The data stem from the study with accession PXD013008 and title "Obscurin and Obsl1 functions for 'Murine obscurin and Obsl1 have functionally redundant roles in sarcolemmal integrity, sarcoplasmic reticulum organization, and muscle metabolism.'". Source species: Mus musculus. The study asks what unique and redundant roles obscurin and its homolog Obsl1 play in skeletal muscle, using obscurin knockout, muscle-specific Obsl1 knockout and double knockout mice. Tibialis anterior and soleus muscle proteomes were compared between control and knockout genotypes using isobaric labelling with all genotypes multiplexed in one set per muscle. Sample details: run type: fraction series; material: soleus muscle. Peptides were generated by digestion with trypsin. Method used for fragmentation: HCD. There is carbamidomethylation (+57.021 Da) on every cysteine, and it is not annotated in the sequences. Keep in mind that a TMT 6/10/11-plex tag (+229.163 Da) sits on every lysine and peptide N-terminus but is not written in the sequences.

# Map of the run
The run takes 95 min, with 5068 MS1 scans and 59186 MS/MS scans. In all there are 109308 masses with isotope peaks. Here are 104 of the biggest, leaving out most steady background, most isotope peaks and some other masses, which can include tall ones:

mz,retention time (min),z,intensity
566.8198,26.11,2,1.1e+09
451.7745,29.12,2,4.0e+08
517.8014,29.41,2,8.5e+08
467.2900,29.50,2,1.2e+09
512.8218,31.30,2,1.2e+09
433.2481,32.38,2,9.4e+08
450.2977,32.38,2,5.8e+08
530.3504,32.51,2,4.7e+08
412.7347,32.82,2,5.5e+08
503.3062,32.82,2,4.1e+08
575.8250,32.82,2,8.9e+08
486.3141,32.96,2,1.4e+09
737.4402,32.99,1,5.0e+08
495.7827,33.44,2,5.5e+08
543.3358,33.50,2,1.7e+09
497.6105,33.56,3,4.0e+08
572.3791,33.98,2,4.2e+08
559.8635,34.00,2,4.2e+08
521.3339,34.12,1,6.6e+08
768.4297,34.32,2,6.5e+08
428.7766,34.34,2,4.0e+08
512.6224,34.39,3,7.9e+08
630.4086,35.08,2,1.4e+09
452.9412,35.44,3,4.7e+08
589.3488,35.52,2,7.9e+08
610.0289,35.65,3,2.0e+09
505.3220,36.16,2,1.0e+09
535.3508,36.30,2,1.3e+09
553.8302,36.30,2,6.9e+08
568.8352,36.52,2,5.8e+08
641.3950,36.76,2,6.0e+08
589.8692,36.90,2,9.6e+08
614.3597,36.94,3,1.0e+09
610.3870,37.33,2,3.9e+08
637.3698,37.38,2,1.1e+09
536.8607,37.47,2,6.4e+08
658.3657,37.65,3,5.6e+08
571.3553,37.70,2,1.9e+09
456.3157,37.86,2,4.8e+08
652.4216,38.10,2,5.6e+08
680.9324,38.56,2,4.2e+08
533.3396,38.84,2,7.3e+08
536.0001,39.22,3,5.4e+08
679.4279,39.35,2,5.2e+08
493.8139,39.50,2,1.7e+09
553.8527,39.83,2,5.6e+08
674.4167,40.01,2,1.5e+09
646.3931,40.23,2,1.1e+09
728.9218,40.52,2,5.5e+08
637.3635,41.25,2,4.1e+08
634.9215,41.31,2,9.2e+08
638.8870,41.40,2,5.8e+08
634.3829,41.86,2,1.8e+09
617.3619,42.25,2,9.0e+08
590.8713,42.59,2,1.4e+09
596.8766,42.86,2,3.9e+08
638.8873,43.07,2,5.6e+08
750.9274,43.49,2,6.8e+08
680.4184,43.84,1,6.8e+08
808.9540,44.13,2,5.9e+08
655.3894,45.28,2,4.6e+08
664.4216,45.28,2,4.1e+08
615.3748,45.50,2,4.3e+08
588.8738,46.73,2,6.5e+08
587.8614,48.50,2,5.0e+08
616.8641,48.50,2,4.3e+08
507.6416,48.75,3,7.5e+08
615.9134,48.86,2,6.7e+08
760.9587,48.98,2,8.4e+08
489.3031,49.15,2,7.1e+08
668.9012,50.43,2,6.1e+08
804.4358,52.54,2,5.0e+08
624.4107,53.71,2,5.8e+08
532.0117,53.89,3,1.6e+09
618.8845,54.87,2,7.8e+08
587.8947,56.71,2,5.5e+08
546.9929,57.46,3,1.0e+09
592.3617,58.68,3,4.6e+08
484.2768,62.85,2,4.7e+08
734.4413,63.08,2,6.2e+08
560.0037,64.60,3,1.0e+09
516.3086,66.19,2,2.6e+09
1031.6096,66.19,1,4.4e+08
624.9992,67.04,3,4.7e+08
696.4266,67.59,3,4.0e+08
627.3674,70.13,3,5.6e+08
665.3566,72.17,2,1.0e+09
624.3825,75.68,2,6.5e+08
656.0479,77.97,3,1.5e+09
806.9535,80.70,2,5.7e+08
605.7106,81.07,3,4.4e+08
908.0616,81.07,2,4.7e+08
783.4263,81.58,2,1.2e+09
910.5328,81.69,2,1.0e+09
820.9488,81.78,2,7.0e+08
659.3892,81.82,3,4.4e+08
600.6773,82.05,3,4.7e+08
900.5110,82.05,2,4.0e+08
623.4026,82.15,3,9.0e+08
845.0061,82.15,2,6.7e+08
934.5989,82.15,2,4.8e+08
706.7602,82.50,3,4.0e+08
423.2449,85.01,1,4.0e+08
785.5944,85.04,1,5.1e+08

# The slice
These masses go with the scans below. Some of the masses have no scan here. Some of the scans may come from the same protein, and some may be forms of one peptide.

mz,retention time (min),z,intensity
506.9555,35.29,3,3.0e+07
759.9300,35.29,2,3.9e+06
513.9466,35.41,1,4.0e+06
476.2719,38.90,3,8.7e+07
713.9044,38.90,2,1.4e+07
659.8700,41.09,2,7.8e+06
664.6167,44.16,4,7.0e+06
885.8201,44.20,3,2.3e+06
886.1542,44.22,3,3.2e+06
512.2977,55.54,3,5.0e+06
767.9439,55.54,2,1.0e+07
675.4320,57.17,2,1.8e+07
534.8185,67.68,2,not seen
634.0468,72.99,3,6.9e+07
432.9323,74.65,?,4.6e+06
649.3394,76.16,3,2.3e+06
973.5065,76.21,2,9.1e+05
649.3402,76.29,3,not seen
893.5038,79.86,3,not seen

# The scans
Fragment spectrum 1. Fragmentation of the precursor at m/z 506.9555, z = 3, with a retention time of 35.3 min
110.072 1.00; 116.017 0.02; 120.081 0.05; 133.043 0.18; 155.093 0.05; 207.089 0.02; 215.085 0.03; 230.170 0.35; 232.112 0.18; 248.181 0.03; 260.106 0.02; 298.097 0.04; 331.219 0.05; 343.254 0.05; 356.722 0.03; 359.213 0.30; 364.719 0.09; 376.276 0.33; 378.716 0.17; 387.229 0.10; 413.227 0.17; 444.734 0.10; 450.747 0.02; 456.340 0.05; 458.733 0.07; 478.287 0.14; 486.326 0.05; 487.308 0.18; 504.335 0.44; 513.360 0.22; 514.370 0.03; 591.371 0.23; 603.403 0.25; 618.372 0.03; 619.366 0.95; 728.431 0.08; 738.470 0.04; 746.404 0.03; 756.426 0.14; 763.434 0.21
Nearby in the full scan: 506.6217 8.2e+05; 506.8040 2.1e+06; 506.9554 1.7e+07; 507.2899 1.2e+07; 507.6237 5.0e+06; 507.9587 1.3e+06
Best match: EFLHCVQK
Chance of being right: 99%
Also possible: -
Protein: Carnitine O-palmitoyltransferase 2, mitochondrial (Cpt2, P52825)
Fragment ions: 110.072 = imm. H; 619.366 = b3; 504.335 = y2; 230.170 = tag ion; 376.276 = y1; 359.213 = b1; 603.403 = y3; 591.371 = a3; 763.434 = y4; 487.308 = y2-NH3; 232.112 = int(CV-CO); 133.043 = imm. C(cam); 378.716 = b4(2+); 478.287 = a2; 756.426 = b4; 728.431 = a4; 458.733 = b5(2+); 486.326 = y2-H2O; 331.219 = a1; 120.081 = imm. F; 298.097 = int(HC); 746.404 = y4-NH3; 260.106 = int(CV); 450.747 = y5(2+)

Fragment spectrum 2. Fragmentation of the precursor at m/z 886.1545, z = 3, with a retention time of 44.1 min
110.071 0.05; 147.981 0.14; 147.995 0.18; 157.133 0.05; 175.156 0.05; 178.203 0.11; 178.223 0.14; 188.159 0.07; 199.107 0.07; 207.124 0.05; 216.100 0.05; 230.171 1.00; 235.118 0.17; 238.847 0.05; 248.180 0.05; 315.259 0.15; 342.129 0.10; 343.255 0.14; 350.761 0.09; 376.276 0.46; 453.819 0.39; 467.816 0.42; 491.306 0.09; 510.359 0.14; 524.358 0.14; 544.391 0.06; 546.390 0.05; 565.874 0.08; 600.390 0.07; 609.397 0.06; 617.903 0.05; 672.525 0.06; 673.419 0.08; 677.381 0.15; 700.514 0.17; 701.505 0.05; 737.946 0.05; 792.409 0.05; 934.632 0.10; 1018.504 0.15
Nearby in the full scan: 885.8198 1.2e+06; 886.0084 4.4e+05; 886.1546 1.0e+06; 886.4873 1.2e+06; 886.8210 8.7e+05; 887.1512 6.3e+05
Best match: IKPHLM[+15.9949]SQEVPEDWDK as its M+1 isotope
Chance of being right: 99%
Also possible: -
Protein: Protein disulfide-isomerase (P4hb, P09103)
Fragment ions: 230.171 = tag ion; 376.276 = y1; 467.816 = b4(2+); 700.514 = b2; 677.381 = y3; 1018.504 = y6; 315.259 = a1; 524.358 = b5(2+); 343.255 = b1; 342.129 = int(PED); 934.632 = b4; 350.761 = b2(2+); 491.306 = y2; 672.525 = a2; 792.409 = y4; 110.071 = imm. H

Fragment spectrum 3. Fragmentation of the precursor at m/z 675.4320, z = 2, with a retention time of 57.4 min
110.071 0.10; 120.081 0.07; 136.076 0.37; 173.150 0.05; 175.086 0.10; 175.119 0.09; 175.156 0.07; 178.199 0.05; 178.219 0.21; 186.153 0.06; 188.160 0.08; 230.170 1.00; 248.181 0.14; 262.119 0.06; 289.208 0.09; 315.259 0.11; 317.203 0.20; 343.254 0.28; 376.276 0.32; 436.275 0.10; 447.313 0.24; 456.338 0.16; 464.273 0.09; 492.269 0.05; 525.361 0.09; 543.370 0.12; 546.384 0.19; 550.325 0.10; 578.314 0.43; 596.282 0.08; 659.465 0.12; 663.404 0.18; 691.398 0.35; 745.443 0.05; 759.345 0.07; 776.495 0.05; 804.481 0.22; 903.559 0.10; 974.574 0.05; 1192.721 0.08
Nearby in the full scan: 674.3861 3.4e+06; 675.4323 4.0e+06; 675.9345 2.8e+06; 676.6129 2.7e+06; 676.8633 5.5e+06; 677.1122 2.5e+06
Best match: SFNLIVAK
Chance of being right: 99%
Also possible: -
Protein: Carnitine O-palmitoyltransferase 2, mitochondrial (Cpt2, P52825)
Fragment ions: 230.170 = tag ion; 578.314 = b3; 691.398 = b4; 376.276 = y1; 447.313 = y2; 804.481 = b5; 317.203 = b1; 546.384 = y3; 663.404 = a4; 659.465 = y4; 903.559 = b6; 436.275 = a2; 464.273 = b2; 289.208 = a1; 120.081 = imm. F; 262.119 = int(FN)

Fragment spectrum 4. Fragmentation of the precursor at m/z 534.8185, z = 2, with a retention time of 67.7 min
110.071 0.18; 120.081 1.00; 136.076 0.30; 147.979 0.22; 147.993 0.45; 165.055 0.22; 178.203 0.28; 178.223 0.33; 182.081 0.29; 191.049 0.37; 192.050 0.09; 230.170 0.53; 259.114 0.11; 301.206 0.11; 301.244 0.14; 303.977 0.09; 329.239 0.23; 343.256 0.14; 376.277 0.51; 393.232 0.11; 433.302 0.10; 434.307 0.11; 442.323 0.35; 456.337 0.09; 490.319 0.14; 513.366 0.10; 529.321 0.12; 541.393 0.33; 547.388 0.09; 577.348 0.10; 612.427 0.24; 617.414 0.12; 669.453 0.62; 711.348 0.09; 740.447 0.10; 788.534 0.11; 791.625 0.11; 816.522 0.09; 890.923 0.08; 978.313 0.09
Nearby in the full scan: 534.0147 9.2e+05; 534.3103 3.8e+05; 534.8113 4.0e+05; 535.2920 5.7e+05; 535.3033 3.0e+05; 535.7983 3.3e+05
Best match: VLVAGFAY
Chance of being right: 99%
Also possible: -
Protein: NAD(P)H dehydrogenase [quinone] 1 (Nqo1, Q64669)
Fragment ions: 120.081 = imm. F; 669.453 = b5; 230.170 = tag ion; 442.323 = b2; 541.393 = b3; 136.076 = imm. Y; 182.081 = y1; 612.427 = b4; 329.239 = b1; 301.244 = a1; 816.522 = b6

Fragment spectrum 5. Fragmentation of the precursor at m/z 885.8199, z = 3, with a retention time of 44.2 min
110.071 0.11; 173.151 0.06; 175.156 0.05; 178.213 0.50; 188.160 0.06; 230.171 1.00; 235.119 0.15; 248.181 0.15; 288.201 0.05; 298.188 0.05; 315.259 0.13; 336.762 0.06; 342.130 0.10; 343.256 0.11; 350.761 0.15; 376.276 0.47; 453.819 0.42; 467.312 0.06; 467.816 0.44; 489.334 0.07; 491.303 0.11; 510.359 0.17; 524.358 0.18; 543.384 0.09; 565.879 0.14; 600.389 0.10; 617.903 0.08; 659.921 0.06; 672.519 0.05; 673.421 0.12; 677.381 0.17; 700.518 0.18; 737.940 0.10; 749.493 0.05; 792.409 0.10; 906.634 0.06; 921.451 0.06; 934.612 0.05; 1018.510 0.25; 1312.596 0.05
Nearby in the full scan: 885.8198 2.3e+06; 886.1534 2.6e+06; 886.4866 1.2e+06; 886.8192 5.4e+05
Best match: IKPHLM[+15.9949]SQEVPEDWDK
Chance of being right: 99%
Also possible: -
Protein: Protein disulfide-isomerase (P4hb, P09103)
Fragment ions: 230.171 = tag ion; 376.276 = y1; 467.816 = b4(2+); 1018.510 = y6; 524.358 = b5(2+); 700.518 = b2; 677.381 = y3; 235.119 = int(PH); 350.761 = b2(2+); 315.259 = a1; 491.303 = y2; 343.256 = b1; 110.071 = imm. H; 792.409 = y4; 342.130 = int(PED); 921.451 = y5; 906.634 = a4; 934.612 = b4; 672.519 = a2

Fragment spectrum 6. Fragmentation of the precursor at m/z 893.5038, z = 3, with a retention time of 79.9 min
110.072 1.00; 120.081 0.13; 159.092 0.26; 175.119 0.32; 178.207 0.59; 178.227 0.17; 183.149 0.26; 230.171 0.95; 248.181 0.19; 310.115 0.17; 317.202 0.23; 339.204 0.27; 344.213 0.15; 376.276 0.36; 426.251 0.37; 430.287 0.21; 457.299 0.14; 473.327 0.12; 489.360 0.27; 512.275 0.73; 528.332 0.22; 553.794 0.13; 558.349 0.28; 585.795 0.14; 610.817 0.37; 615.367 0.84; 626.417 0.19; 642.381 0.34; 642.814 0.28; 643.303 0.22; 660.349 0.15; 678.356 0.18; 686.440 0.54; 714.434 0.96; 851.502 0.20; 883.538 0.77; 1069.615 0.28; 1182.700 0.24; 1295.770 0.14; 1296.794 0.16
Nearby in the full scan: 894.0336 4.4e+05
Best match: SLQGVHGDM[+15.9949]NVILWPIQSGILR
Chance of being right: 90%
Also possible: -
Protein: NAD(P)H dehydrogenase [quinone] 1 (Nqo1, Q64669)
Fragment ions: 110.072 = imm. H; 714.434 = b5; 230.171 = tag ion; 615.367 = b4; 883.538 = y8; 512.275 = b8(2+); 686.440 = a5; 426.251 = b6(2+); 175.119 = y1; 1069.615 = y9; 642.814 = b10(2+); 558.349 = b3; 339.204 = int(PIQ); 159.092 = imm. W; 1182.700 = y10; 317.202 = b1; 430.287 = b2; 851.502 = b6; 310.115 = int(HGD); 585.795 = b9(2+)

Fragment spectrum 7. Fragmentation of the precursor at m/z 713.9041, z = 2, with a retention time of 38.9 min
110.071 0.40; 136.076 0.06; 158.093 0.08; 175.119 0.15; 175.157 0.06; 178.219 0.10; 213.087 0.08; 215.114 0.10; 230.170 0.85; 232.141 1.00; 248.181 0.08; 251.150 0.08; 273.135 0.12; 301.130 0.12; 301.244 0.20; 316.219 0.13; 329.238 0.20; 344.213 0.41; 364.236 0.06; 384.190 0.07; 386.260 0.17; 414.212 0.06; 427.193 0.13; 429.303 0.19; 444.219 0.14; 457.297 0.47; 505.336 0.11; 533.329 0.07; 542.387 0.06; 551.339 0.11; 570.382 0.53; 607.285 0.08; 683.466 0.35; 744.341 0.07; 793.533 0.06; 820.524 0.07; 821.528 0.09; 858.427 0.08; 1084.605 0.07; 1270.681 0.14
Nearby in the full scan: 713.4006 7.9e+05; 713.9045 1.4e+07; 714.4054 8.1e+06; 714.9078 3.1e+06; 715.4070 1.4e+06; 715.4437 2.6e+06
Best match: NLLLHYPDGR
Chance of being right: 99%
Also possible: -
Protein: Isoform 2 of Sarcalumenin (Srl, Q7TQ48-1)
Fragment ions: 232.141 = y2; 230.170 = tag ion; 570.382 = b3; 457.297 = b2; 344.213 = b1; 110.071 = imm. H; 683.466 = b4; 429.303 = a2; 175.119 = y1; 444.219 = y4; 316.219 = a1; 427.193 = y4-NH3; 301.130 = int(HY); 273.135 = int(HY-CO); 215.114 = y2-NH3; 158.093 = y1-NH3; 251.150 = int(LH); 607.285 = y5; 213.087 = int(PD); 744.341 = y6; 820.524 = b5; 136.076 = imm. Y; 364.236 = int(LLH); 542.387 = a3; 414.212 = int(LHY)

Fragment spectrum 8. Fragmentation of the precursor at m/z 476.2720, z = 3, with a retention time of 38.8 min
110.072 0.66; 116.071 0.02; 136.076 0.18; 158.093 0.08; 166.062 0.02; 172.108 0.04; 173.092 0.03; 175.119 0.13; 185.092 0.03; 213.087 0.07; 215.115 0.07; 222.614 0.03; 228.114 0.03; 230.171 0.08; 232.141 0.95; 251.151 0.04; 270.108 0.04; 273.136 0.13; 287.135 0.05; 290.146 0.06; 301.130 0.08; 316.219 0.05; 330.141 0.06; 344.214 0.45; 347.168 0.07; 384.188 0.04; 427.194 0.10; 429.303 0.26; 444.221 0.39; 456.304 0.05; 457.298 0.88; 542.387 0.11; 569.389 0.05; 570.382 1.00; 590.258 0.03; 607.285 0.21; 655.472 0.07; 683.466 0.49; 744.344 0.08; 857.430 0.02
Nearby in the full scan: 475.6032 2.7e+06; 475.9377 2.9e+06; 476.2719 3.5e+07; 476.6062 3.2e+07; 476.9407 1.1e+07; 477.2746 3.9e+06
Same neutral mass as scan 7, in a different charge state and at about the same time. The peaks in common include scan 7's b2, b3, b4, y1, y2, y4, y5 and y6.
Best match: NLLLHYPDGR
Chance of being right: 99%
Also possible: -
Protein: Isoform 2 of Sarcalumenin (Srl, Q7TQ48-1)
Fragment ions: 570.382 = b3; 232.141 = y2; 457.298 = b2; 110.072 = imm. H; 683.466 = b4; 344.214 = b1; 444.221 = y4; 429.303 = a2; 607.285 = y5; 136.076 = imm. Y; 175.119 = y1; 273.136 = int(HY-CO); 542.387 = a3; 427.194 = y4-NH3; 158.093 = y1-NH3; 301.130 = int(HY); 230.171 = tag ion; 744.344 = y6; 213.087 = int(PD); 215.115 = y2-NH3; 655.472 = a4; 347.168 = y3; 330.141 = y3-NH3; 316.219 = a1; 251.151 = int(LH); 270.108 = int(PDG); 185.092 = int(PD-CO); 222.614 = y4(2+); 590.258 = y5-NH3; 857.430 = y7

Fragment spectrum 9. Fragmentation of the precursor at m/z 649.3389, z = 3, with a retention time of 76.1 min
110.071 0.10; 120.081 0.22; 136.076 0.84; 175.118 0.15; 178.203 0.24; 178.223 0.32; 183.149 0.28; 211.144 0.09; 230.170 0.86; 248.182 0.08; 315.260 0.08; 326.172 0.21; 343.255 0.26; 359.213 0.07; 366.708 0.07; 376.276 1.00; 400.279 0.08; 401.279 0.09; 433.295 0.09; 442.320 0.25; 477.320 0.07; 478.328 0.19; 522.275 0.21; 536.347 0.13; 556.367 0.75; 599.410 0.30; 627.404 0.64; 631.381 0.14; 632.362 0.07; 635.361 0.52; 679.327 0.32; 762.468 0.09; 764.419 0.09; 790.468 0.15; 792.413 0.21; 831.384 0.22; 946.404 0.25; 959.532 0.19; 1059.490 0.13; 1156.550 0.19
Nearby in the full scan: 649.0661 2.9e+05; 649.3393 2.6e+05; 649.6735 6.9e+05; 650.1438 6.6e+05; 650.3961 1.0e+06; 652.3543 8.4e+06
Best match: LVNAYPLDMSQYFR
Chance of being right: 99%
Also possible: -
Protein: Carnitine O-palmitoyltransferase 2, mitochondrial (Cpt2, P52825)
Fragment ions: 230.170 = tag ion; 136.076 = imm. Y; 556.367 = b3; 627.404 = b4; 599.410 = a4; 183.149 = int(PL-CO); 343.255 = b1; 946.404 = y7; 442.320 = b2; 831.384 = y6; 120.081 = imm. F; 326.172 = int(PLD); 1156.550 = y9; 175.118 = y1; 790.468 = b5; 1059.490 = y8; 762.468 = a5; 211.144 = int(PL); 315.260 = a1

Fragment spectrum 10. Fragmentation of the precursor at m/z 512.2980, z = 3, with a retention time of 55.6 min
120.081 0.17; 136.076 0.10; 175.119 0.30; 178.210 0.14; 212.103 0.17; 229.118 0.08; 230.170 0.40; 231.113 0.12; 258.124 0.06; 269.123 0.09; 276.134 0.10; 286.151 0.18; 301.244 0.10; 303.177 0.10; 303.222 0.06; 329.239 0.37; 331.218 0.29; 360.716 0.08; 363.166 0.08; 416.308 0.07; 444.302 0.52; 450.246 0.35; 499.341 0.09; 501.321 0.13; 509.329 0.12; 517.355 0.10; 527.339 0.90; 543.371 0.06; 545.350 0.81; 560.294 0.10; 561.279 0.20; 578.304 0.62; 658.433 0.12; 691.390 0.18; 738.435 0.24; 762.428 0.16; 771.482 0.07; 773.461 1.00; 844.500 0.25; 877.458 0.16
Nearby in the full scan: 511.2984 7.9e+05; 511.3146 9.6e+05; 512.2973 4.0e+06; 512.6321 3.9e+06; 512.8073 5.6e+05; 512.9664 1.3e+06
Best match: TLTIDAIQFQR
Chance of being right: 99%
Also possible: -
Protein: Carnitine O-palmitoyltransferase 2, mitochondrial (Cpt2, P52825)
Fragment ions: 773.461 = b5; 527.339 = b3-H2O; 545.350 = b3; 578.304 = y4; 444.302 = b2; 230.170 = tag ion; 450.246 = y3; 175.119 = y1; 331.218 = b1; 844.500 = b6; 561.279 = y4-NH3; 286.151 = y2-NH3; 691.390 = y5; 120.081 = imm. F; 877.458 = y7; 762.428 = y6; 658.433 = b4; 560.294 = y4-H2O; 276.134 = int(QF); 303.177 = y2; 517.355 = a3; 229.118 = int(ID); 416.308 = a2; 303.222 = a1

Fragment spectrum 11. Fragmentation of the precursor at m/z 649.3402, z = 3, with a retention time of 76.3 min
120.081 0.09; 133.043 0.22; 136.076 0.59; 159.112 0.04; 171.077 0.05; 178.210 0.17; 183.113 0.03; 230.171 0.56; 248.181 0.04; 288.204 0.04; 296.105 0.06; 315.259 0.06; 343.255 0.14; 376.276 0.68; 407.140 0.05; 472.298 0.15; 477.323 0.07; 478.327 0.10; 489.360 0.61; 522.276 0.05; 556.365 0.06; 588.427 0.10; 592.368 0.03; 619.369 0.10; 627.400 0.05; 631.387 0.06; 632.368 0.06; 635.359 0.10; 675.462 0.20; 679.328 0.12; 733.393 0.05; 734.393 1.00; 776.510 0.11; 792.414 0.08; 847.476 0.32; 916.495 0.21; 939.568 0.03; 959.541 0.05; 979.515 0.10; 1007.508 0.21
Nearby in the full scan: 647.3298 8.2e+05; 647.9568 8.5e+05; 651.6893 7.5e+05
Best match: not identified

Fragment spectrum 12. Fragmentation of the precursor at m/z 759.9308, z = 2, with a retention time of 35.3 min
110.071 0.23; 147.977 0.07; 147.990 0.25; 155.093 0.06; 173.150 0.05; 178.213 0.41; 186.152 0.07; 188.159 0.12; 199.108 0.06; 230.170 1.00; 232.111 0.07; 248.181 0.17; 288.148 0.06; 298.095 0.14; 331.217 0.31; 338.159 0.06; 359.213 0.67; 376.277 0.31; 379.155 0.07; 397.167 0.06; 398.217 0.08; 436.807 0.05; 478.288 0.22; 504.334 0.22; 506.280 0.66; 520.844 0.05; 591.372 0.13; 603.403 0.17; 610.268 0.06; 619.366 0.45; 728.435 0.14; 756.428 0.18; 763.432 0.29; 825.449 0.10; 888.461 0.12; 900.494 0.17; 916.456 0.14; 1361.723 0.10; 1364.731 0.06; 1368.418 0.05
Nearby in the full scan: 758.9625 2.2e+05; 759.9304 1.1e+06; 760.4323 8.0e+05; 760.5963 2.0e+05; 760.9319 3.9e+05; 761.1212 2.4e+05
The same neutral mass as scan 1, at another charge and at about the same time. Recurring here: scan 1's b1, b3, b4, y1, y2, y3 and y4.
Best match: EFLHCVQK
Chance of being right: 99%
Also possible: -
Protein: Carnitine O-palmitoyltransferase 2, mitochondrial (Cpt2, P52825)
Fragment ions: 230.170 = tag ion; 359.213 = b1; 506.280 = b2; 619.366 = b3; 376.277 = y1; 331.217 = a1; 763.432 = y4; 110.071 = imm. H; 504.334 = y2; 478.288 = a2; 756.428 = b4; 603.403 = y3; 900.494 = y5; 728.435 = a4; 298.095 = int(HC); 916.456 = b5; 591.372 = a3; 888.461 = a5; 398.217 = int(FLH); 397.167 = int(HCV)

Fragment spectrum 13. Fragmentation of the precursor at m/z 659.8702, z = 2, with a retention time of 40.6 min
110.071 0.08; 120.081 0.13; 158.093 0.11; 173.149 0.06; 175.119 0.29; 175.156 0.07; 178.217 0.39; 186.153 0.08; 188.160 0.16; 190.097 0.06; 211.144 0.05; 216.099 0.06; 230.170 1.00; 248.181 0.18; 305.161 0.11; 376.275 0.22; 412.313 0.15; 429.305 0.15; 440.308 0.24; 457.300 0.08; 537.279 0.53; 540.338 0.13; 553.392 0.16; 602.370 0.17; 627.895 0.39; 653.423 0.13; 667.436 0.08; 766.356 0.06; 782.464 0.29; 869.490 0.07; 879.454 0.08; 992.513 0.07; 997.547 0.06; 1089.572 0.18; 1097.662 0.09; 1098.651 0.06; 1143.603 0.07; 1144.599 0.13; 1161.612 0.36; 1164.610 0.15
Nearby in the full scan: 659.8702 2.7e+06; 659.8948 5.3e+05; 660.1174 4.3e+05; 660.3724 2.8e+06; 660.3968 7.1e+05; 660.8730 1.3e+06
Best match: PLLNDSQFR
Chance of being right: 99%
Also possible: -
Protein: Carnitine O-palmitoyltransferase 2, mitochondrial (Cpt2, P52825)
Fragment ions: 230.170 = tag ion; 537.279 = y4; 175.119 = y1; 782.464 = b5; 440.308 = b2; 553.392 = b3; 412.313 = a2; 120.081 = imm. F; 305.161 = y2-NH3; 158.093 = y1-NH3; 667.436 = b4; 869.490 = b6; 992.513 = y8; 766.356 = y6; 997.547 = b7

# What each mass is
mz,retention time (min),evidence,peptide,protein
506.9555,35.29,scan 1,EFLHCVQK,Cpt2
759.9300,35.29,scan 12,EFLHCVQK,Cpt2
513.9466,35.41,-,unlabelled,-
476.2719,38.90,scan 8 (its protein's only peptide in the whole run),NLLLHYPDGR,Srl (rests on one peptide)
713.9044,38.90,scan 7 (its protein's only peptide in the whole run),NLLLHYPDGR,Srl (rests on one peptide)
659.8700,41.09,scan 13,PLLNDSQFR,Cpt2
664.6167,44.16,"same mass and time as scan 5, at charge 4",IKPHLM[+15.9949]SQEVPEDWDK,P4hb
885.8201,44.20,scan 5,IKPHLM[+15.9949]SQEVPEDWDK,P4hb
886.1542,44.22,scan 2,IKPHLM[+15.9949]SQEVPEDWDK as its M+1 isotope,P4hb
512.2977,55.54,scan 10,TLTIDAIQFQR,Cpt2
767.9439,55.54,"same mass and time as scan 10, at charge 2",TLTIDAIQFQR,Cpt2
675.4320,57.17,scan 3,SFNLIVAK,Cpt2
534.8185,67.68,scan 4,VLVAGFAY,Nqo1
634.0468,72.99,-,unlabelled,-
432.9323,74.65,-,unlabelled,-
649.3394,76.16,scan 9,LVNAYPLDMSQYFR,Cpt2
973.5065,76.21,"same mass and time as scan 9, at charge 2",LVNAYPLDMSQYFR,Cpt2
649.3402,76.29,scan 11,unlabelled,-
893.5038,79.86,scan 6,SLQGVHGDM[+15.9949]NVILWPIQSGILR,Nqo1

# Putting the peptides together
- Scans 1, 3, 9, 10, 12 and 13: 5 peptides of Carnitine O-palmitoyltransferase 2, mitochondrial (Cpt2, P52825). These scans cover residues 70-78, 206-219, 355-362, 440-450 and 635-642 of its 658 residues.
- Scans 4 and 6: 2 peptides of NAD(P)H dehydrogenase [quinone] 1 (Nqo1, Q64669). These scans cover residues 120-127 and 157-178 of its 274 residues.